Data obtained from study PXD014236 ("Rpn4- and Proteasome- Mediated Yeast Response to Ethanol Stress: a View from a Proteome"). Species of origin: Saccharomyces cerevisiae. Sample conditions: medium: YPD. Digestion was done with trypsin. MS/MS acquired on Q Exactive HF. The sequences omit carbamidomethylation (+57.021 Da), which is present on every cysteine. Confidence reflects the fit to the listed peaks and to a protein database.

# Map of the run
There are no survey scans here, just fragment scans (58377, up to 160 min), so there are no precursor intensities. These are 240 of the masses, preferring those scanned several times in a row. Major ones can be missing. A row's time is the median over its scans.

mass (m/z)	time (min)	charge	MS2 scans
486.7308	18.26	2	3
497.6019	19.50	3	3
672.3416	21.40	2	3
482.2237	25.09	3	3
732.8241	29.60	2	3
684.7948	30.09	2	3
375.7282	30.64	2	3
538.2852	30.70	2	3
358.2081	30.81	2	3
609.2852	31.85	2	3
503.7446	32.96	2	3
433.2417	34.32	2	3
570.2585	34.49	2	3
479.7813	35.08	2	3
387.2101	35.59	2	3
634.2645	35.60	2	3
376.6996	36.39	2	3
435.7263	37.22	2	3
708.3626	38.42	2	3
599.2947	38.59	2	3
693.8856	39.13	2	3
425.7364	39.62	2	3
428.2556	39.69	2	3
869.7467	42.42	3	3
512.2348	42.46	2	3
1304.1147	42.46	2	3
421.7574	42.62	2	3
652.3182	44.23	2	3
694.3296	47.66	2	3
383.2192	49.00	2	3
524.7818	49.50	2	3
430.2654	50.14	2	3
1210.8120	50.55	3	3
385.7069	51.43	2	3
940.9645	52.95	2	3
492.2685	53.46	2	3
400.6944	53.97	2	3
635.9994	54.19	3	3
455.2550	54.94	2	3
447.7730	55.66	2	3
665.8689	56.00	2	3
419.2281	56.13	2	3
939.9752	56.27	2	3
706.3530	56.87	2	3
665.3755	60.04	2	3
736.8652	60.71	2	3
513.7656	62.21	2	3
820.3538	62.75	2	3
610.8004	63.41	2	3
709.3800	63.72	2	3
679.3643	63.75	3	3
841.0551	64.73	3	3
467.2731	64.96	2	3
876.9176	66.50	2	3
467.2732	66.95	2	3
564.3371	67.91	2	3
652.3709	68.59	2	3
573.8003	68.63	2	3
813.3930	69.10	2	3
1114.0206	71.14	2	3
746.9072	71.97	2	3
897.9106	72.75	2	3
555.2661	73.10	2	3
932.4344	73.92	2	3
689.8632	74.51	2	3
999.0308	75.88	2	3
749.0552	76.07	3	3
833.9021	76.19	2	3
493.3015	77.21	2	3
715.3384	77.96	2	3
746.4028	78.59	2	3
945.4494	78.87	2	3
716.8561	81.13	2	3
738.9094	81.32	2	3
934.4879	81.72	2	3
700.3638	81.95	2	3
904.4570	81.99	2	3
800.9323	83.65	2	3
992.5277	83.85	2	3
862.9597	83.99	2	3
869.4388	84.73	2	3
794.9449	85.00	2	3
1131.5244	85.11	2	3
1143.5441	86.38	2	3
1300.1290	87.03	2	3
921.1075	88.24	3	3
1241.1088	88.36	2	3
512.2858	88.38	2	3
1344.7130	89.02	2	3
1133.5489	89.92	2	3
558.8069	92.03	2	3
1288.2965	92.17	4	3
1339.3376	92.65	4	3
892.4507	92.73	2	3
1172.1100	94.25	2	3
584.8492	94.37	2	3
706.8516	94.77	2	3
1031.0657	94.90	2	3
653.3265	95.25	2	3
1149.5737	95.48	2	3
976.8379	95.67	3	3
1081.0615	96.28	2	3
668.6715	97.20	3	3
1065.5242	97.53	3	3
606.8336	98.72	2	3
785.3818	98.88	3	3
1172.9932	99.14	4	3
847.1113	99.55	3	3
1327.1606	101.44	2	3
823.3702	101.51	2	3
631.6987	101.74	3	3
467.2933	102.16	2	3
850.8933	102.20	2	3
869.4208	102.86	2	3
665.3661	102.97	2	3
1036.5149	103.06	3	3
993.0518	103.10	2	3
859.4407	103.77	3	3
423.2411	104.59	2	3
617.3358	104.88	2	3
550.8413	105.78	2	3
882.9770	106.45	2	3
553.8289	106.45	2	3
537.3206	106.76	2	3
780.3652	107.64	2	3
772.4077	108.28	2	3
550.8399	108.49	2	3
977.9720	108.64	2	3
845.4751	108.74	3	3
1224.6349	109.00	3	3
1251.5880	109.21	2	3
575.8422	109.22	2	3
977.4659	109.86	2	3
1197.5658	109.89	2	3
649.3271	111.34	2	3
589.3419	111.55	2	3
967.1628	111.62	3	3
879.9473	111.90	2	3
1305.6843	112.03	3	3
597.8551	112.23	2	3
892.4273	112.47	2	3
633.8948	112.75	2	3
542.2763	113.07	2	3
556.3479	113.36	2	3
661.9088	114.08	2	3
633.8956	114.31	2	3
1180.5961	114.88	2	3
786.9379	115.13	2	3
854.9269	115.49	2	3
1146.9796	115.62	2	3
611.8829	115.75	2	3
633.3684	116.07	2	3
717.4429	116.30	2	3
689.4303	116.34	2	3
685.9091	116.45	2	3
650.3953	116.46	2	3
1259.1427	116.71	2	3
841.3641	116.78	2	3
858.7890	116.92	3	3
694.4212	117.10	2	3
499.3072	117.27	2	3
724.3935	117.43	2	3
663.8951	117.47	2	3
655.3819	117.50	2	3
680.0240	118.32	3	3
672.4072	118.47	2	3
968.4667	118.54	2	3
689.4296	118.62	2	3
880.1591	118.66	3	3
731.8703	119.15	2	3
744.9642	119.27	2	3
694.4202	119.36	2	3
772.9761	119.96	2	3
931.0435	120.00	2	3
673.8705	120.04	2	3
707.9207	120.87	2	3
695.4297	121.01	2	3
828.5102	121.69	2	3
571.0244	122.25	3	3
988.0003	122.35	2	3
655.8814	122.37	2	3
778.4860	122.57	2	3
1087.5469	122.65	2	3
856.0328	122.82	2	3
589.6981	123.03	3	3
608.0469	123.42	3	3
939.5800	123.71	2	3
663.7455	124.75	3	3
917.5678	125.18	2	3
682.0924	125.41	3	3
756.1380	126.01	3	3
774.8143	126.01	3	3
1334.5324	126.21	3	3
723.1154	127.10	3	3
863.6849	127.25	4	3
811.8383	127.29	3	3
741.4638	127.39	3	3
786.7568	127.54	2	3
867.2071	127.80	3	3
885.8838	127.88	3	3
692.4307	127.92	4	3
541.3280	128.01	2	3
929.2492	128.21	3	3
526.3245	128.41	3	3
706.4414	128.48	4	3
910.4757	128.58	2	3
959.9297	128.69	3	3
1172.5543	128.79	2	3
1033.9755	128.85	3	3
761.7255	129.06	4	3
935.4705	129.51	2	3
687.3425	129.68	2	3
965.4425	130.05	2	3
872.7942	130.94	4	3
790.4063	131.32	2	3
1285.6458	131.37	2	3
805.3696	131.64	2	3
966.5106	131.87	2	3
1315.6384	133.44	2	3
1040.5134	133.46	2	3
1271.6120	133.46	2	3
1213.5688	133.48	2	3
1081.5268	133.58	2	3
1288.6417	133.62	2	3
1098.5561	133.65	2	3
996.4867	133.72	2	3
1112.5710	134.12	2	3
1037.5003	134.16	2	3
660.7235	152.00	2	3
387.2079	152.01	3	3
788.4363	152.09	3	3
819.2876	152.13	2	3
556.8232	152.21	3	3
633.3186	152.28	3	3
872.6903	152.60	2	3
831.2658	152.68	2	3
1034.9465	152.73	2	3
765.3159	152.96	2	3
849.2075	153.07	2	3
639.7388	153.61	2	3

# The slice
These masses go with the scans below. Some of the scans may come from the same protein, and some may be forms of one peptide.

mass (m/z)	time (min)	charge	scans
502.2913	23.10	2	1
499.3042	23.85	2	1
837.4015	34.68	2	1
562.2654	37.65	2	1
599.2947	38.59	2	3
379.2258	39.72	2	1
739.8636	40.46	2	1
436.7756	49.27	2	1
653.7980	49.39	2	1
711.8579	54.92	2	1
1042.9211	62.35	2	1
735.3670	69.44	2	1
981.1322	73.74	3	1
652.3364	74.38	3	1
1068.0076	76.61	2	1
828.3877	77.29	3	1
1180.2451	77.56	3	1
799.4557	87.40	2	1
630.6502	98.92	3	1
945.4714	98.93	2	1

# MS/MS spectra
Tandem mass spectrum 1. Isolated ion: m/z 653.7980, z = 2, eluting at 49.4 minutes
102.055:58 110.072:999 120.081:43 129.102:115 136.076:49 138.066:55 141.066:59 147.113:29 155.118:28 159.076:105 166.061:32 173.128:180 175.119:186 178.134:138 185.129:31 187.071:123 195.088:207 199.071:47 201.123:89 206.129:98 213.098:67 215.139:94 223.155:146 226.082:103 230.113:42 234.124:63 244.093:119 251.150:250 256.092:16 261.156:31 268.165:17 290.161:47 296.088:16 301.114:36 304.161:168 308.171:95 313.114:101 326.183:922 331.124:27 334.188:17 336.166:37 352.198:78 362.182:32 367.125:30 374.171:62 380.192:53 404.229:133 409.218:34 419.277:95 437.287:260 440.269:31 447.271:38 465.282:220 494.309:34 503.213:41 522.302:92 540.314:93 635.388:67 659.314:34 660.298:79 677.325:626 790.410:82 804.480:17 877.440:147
Sequence: GENESIPFEER [secure]
Assigned peaks: 175.119 y(1) | 304.161 y(2) | 677.325 y(5) | 790.410 y(6) | 877.440 y(7) | 187.071 b(2) | 301.114 b(3) | 659.314 y(5)-H2O | 660.298 y(5)-NH3 | 159.076 a(2) | 313.114 internal NES-H2O | 331.124 internal NES | 374.171 internal PFE | 503.213 internal PFEE | 102.055 imm E | 120.081 imm F

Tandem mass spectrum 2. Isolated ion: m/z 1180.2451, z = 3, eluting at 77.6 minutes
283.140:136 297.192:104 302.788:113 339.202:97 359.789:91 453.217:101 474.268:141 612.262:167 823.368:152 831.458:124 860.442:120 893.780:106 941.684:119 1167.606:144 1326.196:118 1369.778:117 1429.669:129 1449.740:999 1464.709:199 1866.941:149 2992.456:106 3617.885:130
Sequence: LVGNLDPNADVDTFTVCEKPGQGIHAVSELADR as its M+1 isotope [uncertain]
Assigned peaks: 474.268 y(4) | 860.442 y(8) | 1167.606 y(11) | 1449.740 y(14) | 283.140 internal PNA | 612.262 internal PNADVD

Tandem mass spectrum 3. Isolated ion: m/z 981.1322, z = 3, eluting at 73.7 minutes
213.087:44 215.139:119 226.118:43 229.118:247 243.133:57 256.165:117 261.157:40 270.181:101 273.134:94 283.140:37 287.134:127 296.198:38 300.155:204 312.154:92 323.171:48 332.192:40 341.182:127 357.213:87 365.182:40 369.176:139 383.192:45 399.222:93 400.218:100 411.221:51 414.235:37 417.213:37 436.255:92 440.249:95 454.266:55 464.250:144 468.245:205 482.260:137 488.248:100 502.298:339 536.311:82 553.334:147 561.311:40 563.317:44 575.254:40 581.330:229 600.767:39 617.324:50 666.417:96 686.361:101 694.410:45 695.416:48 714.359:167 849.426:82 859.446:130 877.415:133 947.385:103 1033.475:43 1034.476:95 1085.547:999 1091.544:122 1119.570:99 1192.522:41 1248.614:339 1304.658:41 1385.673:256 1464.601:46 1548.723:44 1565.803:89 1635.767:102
Sequence: AVVEAIYEPPQHDEQDGLTMDVEQVK as its M+1 isotope [uncertain]
Assigned peaks: 1119.570 y(10) | 1033.475 y(18)^2+ | 270.181 b(3) | 399.222 b(4) | 357.213 y(3)-NH3

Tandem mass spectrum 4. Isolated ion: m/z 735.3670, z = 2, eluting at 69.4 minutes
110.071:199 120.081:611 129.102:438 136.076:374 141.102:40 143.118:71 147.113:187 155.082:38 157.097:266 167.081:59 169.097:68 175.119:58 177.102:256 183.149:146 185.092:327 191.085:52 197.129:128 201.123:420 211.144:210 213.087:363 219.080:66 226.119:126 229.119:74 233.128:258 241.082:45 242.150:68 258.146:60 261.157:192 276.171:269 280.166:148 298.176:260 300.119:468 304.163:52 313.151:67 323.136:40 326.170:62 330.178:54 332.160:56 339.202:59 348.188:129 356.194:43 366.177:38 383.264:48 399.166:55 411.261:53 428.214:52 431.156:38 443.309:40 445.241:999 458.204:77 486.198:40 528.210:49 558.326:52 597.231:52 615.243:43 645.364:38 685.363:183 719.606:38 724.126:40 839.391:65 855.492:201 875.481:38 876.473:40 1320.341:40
Sequence: SPDWEPSIIPSNK [secure]
Assigned peaks: 147.113 y(1) | 261.157 y(2) | 348.188 y(3) | 445.241 y(4) | 558.326 y(5) | 855.492 y(8) | 185.092 b(2) | 300.119 b(3) | 486.198 b(4) | 615.243 b(5) | 129.102 y(1)-H2O | 330.178 y(3)-H2O | 428.214 y(4)-NH3 | 167.081 b(2)-H2O | 597.231 b(5)-H2O | 157.097 a(2) | 458.204 a(4) | 280.166 internal PSI-H2O | 298.176 internal PSI | 399.166 internal PDW | 411.261 internal PSII | 431.156 internal DWE | 528.210 internal PDWE

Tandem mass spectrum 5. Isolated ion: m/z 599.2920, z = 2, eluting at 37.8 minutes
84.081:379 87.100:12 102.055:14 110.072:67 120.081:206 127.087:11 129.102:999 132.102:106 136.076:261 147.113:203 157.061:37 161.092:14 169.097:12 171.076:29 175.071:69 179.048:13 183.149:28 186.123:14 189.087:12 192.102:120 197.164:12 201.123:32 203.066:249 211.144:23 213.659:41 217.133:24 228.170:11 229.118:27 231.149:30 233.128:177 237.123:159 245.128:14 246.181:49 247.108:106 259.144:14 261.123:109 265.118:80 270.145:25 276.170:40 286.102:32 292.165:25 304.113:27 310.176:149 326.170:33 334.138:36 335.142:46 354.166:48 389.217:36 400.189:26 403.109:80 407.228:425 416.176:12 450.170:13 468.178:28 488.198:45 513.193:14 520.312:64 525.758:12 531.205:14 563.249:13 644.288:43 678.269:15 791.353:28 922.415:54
Sequence: FKGDDDIPYK [secure]
Assigned peaks: 147.113 y(1) | 310.176 y(2) | 407.228 y(3) | 520.312 y(4) | 922.415 y(8) | 525.758 y(9)^2+ | 276.170 b(2) | 563.249 b(5) | 678.269 b(6) | 791.353 b(7) | 129.102 y(1)-H2O | 292.165 y(2)-H2O | 389.217 y(3)-H2O | 259.144 b(2)-NH3 | 326.170 internal DIP | 403.109 internal GDDD | 416.176 internal KGDD | 84.081 imm K-NH3 | 120.081 imm F | 136.076 imm Y

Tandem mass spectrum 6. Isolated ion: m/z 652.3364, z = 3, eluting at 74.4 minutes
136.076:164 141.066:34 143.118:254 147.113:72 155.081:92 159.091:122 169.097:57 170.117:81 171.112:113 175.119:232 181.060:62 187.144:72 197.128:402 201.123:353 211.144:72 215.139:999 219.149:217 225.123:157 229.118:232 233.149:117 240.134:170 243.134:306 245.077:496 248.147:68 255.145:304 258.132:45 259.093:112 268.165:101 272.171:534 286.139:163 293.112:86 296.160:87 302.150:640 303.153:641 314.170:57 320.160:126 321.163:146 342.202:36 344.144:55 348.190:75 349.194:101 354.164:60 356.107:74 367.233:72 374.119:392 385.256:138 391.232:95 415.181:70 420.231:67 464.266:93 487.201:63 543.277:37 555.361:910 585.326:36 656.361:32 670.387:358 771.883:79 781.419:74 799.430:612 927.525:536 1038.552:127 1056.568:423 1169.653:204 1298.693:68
Sequence: ELAVDEELEKEDGLIPR [secure]
Assigned peaks: 175.119 y(1) | 272.171 y(2) | 385.256 y(3) | 555.361 y(5) | 670.387 y(6) | 799.430 y(7) | 927.525 y(8) | 464.266 y(8)^2+ | 1056.568 y(9) | 1169.653 y(10) | 585.326 y(10)^2+ | 1298.693 y(11) | 771.883 y(13)^2+ | 243.134 b(2) | 314.170 b(3) | 255.145 y(2)-NH3 | 781.419 y(7)-H2O | 1038.552 y(9)-H2O | 225.123 b(2)-H2O | 296.160 b(3)-H2O | 215.139 a(2) | 143.118 internal AV-CO | 171.112 internal AV | 211.144 internal IP | 245.077 internal DE | 259.093 internal EE | 286.139 internal AVD | 344.144 internal VDE | 356.107 internal DEE-H2O | 374.119 internal DEE | 415.181 internal AVDE | 487.201 internal DEEL

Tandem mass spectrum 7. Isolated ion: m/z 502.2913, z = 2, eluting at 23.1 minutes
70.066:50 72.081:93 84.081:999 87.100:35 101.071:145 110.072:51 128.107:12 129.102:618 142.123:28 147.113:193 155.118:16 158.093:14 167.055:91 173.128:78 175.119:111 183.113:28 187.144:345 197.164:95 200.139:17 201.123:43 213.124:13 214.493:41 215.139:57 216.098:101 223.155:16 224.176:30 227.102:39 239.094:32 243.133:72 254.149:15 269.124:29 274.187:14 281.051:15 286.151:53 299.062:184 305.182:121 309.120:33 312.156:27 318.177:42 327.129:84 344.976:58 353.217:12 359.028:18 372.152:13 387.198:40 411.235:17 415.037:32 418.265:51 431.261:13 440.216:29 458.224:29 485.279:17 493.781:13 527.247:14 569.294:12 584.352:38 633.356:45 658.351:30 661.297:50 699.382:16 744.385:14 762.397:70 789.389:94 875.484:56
Sequence: KLESQLSAK [probable]
Assigned peaks: 147.113 y(1) | 305.182 y(3) | 418.265 y(4) | 633.356 y(6) | 762.397 y(7) | 875.484 y(8) | 129.102 y(1)-H2O | 200.139 y(2)-H2O | 201.123 y(2)-NH3 | 744.385 y(7)-H2O | 224.176 b(2)-H2O | 353.217 b(3)-H2O | 569.294 b(5)-NH3 | 493.781 parent-NH3^2+ | 84.081 imm K-NH3 | 101.071 imm Q

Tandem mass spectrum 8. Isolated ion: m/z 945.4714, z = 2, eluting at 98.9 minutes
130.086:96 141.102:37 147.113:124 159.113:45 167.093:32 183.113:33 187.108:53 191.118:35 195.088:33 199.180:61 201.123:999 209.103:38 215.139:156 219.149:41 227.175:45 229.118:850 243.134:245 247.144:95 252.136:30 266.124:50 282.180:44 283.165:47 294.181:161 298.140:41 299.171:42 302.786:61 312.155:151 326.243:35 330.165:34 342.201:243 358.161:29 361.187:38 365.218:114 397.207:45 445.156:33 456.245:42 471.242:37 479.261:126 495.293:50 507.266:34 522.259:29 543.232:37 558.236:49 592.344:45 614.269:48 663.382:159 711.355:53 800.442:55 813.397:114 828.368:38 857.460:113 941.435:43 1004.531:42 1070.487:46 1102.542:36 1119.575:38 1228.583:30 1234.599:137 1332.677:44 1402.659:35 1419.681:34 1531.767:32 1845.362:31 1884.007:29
Sequence: DLLESVDNFGHALNAFK [secure]
Assigned peaks: 147.113 y(1) | 294.181 y(2) | 365.218 y(3) | 479.261 y(4) | 592.344 y(5) | 663.382 y(6) | 800.442 y(7) | 857.460 y(8) | 1004.531 y(9) | 1332.677 y(12) | 229.118 b(2) | 342.201 b(3) | 471.242 b(4) | 130.086 y(1)-NH3 | 201.123 a(2) | 159.113 internal SV-CO | 167.093 internal GH-CO | 187.108 internal SV | 195.088 internal GH | 199.180 internal LL-CO | 209.103 internal HA | 215.139 internal LE-CO | 227.175 internal LL | 243.134 internal LE | 266.124 internal GHA | 299.171 internal ALN | 312.155 internal LES-H2O | 330.165 internal LES

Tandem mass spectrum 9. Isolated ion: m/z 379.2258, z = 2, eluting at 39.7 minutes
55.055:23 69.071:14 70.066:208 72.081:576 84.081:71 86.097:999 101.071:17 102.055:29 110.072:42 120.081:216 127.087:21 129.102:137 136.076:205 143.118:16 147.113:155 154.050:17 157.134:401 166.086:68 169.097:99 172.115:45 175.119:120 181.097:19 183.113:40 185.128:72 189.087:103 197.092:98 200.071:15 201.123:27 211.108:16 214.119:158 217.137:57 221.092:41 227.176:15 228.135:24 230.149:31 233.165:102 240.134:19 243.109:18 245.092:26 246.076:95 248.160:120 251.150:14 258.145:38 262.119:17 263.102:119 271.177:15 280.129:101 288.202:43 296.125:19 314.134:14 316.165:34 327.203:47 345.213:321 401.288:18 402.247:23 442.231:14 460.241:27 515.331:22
Sequence: ALLDPTK [probable]
Assigned peaks: 147.113 y(1) | 248.160 y(2) | 345.213 y(3) | 460.241 y(4) | 185.128 b(2) | 129.102 y(1)-H2O | 230.149 y(2)-H2O | 327.203 y(3)-H2O | 442.231 y(4)-H2O | 157.134 a(2) | 227.176 internal LL | 296.125 internal DPT-H2O | 314.134 internal DPT | 70.066 imm P | 84.081 imm K-NH3 | 86.097 imm L/I

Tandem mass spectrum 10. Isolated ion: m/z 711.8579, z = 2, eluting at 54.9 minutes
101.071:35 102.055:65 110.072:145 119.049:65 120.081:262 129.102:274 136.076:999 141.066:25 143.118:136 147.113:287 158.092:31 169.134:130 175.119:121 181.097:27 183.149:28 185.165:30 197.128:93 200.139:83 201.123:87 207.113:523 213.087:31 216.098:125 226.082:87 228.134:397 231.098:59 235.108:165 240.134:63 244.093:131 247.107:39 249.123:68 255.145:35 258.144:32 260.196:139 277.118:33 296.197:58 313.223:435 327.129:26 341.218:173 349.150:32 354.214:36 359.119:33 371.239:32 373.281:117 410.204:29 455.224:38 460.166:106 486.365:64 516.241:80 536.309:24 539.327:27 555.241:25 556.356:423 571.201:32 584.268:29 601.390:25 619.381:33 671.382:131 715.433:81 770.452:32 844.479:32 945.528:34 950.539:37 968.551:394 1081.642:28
Sequence: YANETENDILLK [secure]
Assigned peaks: 147.113 y(1) | 260.196 y(2) | 373.281 y(3) | 486.365 y(4) | 601.390 y(5) | 715.433 y(6) | 844.479 y(7) | 945.528 y(8) | 235.108 b(2) | 349.150 b(3) | 129.102 y(1)-H2O | 207.113 a(2) | 359.119 internal END | 460.166 internal TEND | 102.055 imm E | 136.076 imm Y

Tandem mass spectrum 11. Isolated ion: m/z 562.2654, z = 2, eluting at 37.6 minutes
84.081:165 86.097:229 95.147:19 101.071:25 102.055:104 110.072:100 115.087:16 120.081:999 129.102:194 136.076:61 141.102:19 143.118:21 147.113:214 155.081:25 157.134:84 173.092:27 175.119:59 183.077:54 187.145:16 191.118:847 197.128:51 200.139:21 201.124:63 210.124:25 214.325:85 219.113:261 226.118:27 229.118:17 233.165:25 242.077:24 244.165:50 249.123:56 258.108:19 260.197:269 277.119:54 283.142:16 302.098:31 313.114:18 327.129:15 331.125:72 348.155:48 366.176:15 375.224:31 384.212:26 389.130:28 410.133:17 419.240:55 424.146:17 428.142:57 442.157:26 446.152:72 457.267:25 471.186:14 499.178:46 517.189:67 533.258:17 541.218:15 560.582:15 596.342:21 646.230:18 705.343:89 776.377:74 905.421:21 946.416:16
Sequence: AFEAGSDADIK [secure]
Assigned peaks: 147.113 y(1) | 260.197 y(2) | 375.224 y(3) | 705.343 y(7) | 776.377 y(8) | 905.421 y(9) | 219.113 b(2) | 348.155 b(3) | 129.102 y(1)-H2O | 191.118 a(2) | 201.124 internal DI-CO | 229.118 internal DI | 249.123 internal FE-CO | 258.108 internal EAG | 277.119 internal FE | 302.098 internal DAD | 331.125 internal AGSD | 389.130 internal SDAD | 84.081 imm K-NH3 | 86.097 imm L/I | 102.055 imm E | 120.081 imm F

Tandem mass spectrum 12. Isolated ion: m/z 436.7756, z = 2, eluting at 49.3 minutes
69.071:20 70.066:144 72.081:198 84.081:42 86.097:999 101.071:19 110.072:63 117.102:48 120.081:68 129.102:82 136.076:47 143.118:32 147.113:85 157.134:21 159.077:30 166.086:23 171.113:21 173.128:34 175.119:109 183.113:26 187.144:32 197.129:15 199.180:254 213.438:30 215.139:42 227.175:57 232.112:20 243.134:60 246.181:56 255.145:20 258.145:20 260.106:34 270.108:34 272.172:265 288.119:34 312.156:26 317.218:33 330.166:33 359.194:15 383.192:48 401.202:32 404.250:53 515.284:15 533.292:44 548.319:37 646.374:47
Sequence: LLIESAVK [secure]
Assigned peaks: 147.113 y(1) | 246.181 y(2) | 317.218 y(3) | 404.250 y(4) | 533.292 y(5) | 646.374 y(6) | 227.175 b(2) | 129.102 y(1)-H2O | 515.284 y(5)-H2O | 258.145 y(5)-H2O^2+ | 199.180 a(2) | 143.118 internal AV-CO | 159.077 internal SA | 171.113 internal AV | 215.139 internal IE-CO | 243.134 internal IE | 270.108 internal ESA-H2O | 288.119 internal ESA | 312.156 internal IES-H2O | 330.166 internal IES | 401.202 internal IESA | 72.081 imm V | 84.081 imm K-NH3 | 86.097 imm L/I

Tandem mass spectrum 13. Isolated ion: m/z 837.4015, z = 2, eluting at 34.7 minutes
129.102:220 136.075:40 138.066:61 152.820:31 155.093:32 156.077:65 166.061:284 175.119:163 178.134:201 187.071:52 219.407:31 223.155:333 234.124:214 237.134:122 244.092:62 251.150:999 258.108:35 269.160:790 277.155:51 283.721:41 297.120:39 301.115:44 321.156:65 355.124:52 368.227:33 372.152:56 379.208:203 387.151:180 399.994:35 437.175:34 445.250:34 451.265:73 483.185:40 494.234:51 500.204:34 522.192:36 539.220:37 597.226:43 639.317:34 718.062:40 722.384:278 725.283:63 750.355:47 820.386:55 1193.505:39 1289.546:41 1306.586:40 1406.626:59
Sequence: LHQDQQGQDNAAVHL [probable]
Assigned peaks: 269.160 y(2) | 368.227 y(3) | 251.150 b(2) | 379.208 b(3) | 494.234 b(4) | 750.355 b(6) | 1306.586 b(12) | 1406.626 y(13)-NH3 | 1289.546 b(12)-NH3 | 223.155 a(2) | 237.134 internal VH | 244.092 internal QD | 301.115 internal GQD | 372.152 internal QDQ

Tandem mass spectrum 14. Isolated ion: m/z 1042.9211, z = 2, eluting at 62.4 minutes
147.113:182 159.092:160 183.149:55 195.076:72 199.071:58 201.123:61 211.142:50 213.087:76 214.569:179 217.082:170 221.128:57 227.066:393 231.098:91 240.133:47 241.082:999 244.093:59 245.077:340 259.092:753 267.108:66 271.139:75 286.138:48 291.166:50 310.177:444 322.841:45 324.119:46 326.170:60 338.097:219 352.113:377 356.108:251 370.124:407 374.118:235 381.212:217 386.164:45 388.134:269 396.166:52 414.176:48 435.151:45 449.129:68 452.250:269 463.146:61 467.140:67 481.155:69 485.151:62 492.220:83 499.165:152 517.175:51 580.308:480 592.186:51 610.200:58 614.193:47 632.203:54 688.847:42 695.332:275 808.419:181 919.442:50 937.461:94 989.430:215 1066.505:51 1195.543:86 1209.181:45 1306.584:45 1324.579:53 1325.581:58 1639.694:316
Sequence: EDEEEEEEEELDGAAAYK [secure]
Assigned peaks: 147.113 y(1) | 310.177 y(2) | 381.212 y(3) | 452.250 y(4) | 580.308 y(6) | 695.332 y(7) | 808.419 y(8) | 937.461 y(9) | 1066.505 y(10) | 1195.543 y(11) | 1324.579 y(12) | 245.077 b(2) | 374.118 b(3) | 632.203 b(5) | 919.442 y(9)-H2O | 1306.584 y(12)-H2O | 227.066 b(2)-H2O | 356.108 b(3)-H2O | 485.151 b(4)-H2O | 614.193 b(5)-H2O | 217.082 a(2) | 231.098 internal EE-CO | 241.082 internal EE-H2O | 244.093 internal DGA | 259.092 internal EE | 271.139 internal GAAA | 286.138 internal LDG | 370.124 internal EEE-H2O | 388.134 internal EEE | 517.175 internal EEEE | 1325.581 y(12) iso1

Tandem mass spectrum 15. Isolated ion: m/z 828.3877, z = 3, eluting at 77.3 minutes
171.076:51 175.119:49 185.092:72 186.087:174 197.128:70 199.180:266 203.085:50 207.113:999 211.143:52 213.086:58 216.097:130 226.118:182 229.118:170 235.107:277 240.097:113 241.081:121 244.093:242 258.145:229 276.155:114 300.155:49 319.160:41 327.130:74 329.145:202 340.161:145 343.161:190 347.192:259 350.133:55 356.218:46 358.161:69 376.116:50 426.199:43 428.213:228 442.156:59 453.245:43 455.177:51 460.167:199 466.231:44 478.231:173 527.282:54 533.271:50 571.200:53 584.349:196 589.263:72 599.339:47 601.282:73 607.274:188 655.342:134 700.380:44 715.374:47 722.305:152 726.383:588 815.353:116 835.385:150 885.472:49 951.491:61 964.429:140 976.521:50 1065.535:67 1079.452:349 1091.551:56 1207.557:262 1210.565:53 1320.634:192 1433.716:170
Relative to scan 10, the neutral mass is about 1060.44 Da heavier. The peaks in common include scan 10's b(2). Shifted by that mass: that scan's y(1) to 1207.557 (y(10) here), y(2) to 1320.634 (y(11) here), y(3) to 1433.716 (y(12) here).
Sequence: YANETENDILLKDELDEMAEK [secure]
Assigned peaks: 276.155 y(2) | 347.192 y(3) | 478.231 y(4) | 607.274 y(5) | 722.305 y(6) | 835.385 y(7) | 964.429 y(8) | 1079.452 y(9) | 1207.557 y(10) | 1320.634 y(11) | 1433.716 y(12) | 235.107 b(2) | 258.145 y(2)-H2O | 589.263 y(5)-H2O | 207.113 a(2) | 186.087 internal AN | 203.085 internal MA | 216.097 internal NE-CO | 229.118 internal DI | 244.093 internal NE | 343.161 internal NDI | 358.161 internal DEL | 376.116 internal DEM | 460.167 internal TEND

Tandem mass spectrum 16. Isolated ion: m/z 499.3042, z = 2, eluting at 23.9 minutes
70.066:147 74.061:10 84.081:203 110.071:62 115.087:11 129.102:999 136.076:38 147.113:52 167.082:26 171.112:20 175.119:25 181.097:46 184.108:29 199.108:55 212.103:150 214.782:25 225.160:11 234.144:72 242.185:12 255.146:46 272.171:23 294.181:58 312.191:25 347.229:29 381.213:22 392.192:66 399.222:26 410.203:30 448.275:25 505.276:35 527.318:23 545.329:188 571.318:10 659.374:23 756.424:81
Sequence: IKPNPTISK [secure]
Assigned peaks: 147.113 y(1) | 234.144 y(2) | 347.229 y(3) | 448.275 y(4) | 545.329 y(5) | 659.374 y(6) | 756.424 y(7) | 242.185 b(2) | 129.102 y(1)-H2O | 527.318 y(5)-H2O | 225.160 b(2)-NH3 | 294.181 internal PTI-H2O | 312.191 internal PTI | 399.222 internal PTIS | 410.203 internal PNPT | 70.066 imm P | 74.061 imm T | 84.081 imm K-NH3

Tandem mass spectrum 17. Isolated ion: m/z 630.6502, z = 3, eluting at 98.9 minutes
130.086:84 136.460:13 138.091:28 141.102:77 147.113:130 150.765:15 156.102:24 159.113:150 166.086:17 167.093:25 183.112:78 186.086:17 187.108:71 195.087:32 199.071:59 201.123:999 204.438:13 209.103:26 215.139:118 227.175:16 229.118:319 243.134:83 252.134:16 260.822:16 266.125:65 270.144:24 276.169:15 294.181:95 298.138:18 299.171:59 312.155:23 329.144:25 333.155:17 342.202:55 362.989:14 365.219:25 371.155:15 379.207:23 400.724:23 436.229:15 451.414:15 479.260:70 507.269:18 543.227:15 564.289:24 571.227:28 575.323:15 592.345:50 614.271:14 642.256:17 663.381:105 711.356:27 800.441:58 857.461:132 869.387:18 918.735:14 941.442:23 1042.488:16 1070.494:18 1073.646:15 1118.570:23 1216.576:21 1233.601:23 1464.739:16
The same neutral mass as scan 8, at another charge and at about the same time. The peaks in common include that scan's y(1), y(2), y(3), y(4), y(5), y(6), y(7) and y(8).
Sequence: DLLESVDNFGHALNAFK [secure]
Assigned peaks: 147.113 y(1) | 294.181 y(2) | 365.219 y(3) | 183.112 y(3)^2+ | 479.260 y(4) | 592.345 y(5) | 663.381 y(6) | 800.441 y(7) | 400.724 y(7)^2+ | 857.461 y(8) | 1118.570 y(10) | 1233.601 y(11) | 229.118 b(2) | 342.202 b(3) | 130.086 y(1)-NH3 | 276.169 y(2)-H2O | 575.323 y(5)-NH3 | 1216.576 y(11)-NH3 | 869.387 b(8)-NH3 | 201.123 a(2) | 159.113 internal SV-CO | 167.093 internal GH-CO | 186.086 internal NA | 187.108 internal SV | 195.087 internal GH | 209.103 internal HA | 215.139 internal LE-CO | 227.175 internal LL | 243.134 internal LE | 266.125 internal GHA | 299.171 internal ALN | 329.144 internal VDN | 333.155 internal NAF | 379.207 internal GHAL | 436.229 internal HALN

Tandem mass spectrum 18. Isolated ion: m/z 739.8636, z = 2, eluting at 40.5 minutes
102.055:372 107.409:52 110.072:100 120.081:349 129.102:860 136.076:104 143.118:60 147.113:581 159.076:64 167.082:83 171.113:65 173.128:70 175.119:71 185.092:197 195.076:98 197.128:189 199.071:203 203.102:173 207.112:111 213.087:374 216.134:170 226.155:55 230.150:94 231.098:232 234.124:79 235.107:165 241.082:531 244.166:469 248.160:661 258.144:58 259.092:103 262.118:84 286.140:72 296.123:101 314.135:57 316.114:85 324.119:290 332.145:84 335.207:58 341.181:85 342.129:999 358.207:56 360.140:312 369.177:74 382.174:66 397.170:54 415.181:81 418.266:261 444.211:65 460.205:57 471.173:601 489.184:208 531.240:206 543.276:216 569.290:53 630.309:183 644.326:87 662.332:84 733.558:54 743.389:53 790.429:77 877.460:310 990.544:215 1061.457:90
Sequence: (ac)-SETELSKEDAVTK [secure]
Assigned peaks: 147.113 y(1) | 248.160 y(2) | 418.266 y(4) | 662.332 y(6) | 790.429 y(7) | 877.460 y(8) | 990.544 y(9) | 259.092 b(2) | 360.140 b(3) | 489.184 b(4) | 1061.457 b(9) | 531.240 b(9)^2+ | 129.102 y(1)-H2O | 230.150 y(2)-H2O | 644.326 y(6)-H2O | 241.082 b(2)-H2O | 342.129 b(3)-H2O | 471.173 b(4)-H2O | 102.055 a(1) | 231.098 a(2) | 332.145 a(3) | 143.118 internal AV-CO | 171.113 internal AV | 216.134 internal SK | 258.144 internal KE | 286.140 internal DAV | 316.114 internal EDA | 415.181 internal EDAV | 444.211 internal KEDA | 460.205 internal SKED

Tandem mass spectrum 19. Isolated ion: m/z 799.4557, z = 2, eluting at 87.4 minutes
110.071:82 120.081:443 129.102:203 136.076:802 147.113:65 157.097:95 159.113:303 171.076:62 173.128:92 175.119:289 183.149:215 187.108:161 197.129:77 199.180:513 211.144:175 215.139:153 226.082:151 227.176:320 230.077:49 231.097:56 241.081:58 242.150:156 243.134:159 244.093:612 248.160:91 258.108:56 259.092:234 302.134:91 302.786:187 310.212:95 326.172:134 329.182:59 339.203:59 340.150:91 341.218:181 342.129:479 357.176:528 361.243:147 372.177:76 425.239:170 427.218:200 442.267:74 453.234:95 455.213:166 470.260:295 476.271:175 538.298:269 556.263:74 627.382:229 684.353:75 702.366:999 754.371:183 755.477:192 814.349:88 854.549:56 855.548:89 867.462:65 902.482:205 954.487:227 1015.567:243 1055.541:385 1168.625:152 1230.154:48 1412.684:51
Sequence: ILNEIITVPEDLTK [secure]
Assigned peaks: 147.113 y(1) | 248.160 y(2) | 361.243 y(3) | 476.271 y(4) | 702.366 y(6) | 902.482 y(8) | 1015.567 y(9) | 227.176 b(2) | 341.218 b(3) | 470.260 b(4) | 129.102 y(1)-H2O | 684.353 y(6)-H2O | 453.234 b(4)-NH3 | 199.180 a(2) | 442.267 a(4) | 326.172 internal VPE | 342.129 internal PED | 357.176 internal LNE | 427.218 internal TVPE | 455.213 internal PEDL | 556.263 internal PEDLT

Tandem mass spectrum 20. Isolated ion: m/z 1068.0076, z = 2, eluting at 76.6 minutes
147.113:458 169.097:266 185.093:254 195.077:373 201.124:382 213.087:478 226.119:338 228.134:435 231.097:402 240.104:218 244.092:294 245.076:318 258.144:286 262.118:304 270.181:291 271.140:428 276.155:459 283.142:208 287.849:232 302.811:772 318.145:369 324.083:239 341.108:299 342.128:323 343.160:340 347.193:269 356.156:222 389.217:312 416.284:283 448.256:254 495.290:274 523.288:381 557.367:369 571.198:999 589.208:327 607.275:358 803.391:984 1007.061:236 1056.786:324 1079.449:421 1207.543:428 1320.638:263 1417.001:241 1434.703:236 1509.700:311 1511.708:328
Against scan 15, the neutral mass is about 348.14 Da lighter. Recurring here: that scan's y(2), y(3), y(5), y(9), y(10) and y(11).
Sequence: ETENDILLKDELDEMAEK [secure]
Assigned peaks: 147.113 y(1) | 276.155 y(2) | 347.193 y(3) | 607.275 y(5) | 1079.449 y(9) | 1207.543 y(10) | 1320.638 y(11) | 231.097 b(2) | 589.208 b(5) | 258.144 y(2)-H2O | 213.087 b(2)-H2O | 342.128 b(3)-H2O | 571.198 b(5)-H2O | 1511.708 b(13)-NH3 | 343.160 internal NDI

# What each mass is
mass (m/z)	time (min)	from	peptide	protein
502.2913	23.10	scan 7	KLESQLSAK	MGE1
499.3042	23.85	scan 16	IKPNPTISK	MDY2
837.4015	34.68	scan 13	LHQDQQGQDNAAVHL	MDY2
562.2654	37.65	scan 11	AFEAGSDADIK	YNL108C
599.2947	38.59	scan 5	FKGDDDIPYK	SAS10
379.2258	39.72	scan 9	ALLDPTK	NOP13
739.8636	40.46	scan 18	(ac)-SETELSKEDAVTK	NOP13
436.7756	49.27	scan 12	LLIESAVK	NPL4
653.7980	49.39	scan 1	GENESIPFEER	YNL108C
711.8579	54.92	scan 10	YANETENDILLK	PGA3
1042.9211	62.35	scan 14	EDEEEEEEEELDGAAAYK	SAS10
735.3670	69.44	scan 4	SPDWEPSIIPSNK	YNL108C
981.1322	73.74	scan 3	AVVEAIYEPPQHDEQDGLTMDVEQVK as its M+1 isotope (uncertain)	NPL4, if the peptide is right
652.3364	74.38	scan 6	ELAVDEELEKEDGLIPR	NPL4
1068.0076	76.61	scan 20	ETENDILLKDELDEMAEK	PGA3
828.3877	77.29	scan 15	YANETENDILLKDELDEMAEK	PGA3
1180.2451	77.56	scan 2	LVGNLDPNADVDTFTVCEKPGQGIHAVSELADR as its M+1 isotope (uncertain)	NPL4, if the peptide is right
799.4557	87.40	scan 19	ILNEIITVPEDLTK	PGA3
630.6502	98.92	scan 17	DLLESVDNFGHALNAFK	MGE1
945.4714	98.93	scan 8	DLLESVDNFGHALNAFK	MGE1

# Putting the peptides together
- Scans 1, 4 and 11: 3 peptides of Uncharacterized protein YNL108C (YNL108C, P53929). These scans cover residues 119-131, 211-221 and 247-257 of its 270 residues.
- Scans 5 and 14: 2 peptides of Something about silencing protein 10 (SAS10, Q12136). These scans cover residues 77-94 and 434-443 of its 610 residues.
- Scans 6 and 12: 2 peptides of Nuclear protein localization protein 4 (NPL4, P33755). These scans cover residues 115-131 and 546-553 of its 580 residues. Scans 2 and 3 may belong here too.
- Scans 7, 8 and 17: 2 peptides of GrpE protein homolog, mitochondrial (MGE1, P38523). These scans cover residues 69-77 and 120-136 of its 228 residues.
- Scans 9 and 18: 2 peptides of Nucleolar protein 13 (NOP13, P53883). These scans cover residues 2-14 and 24-30 of its 403 residues.
- Scans 10, 15, 19 and 20: 4 peptides of Plasma membrane-associated coenzyme Q6 reductase PGA3 (PGA3, Q12746). These scans cover residues 195-208 and 213-233 of its 312 residues.
- Scans 13 and 16: 2 peptides of Ubiquitin-like protein MDY2 (MDY2, Q12285). These scans cover residues 62-76 and 148-156 of its 212 residues.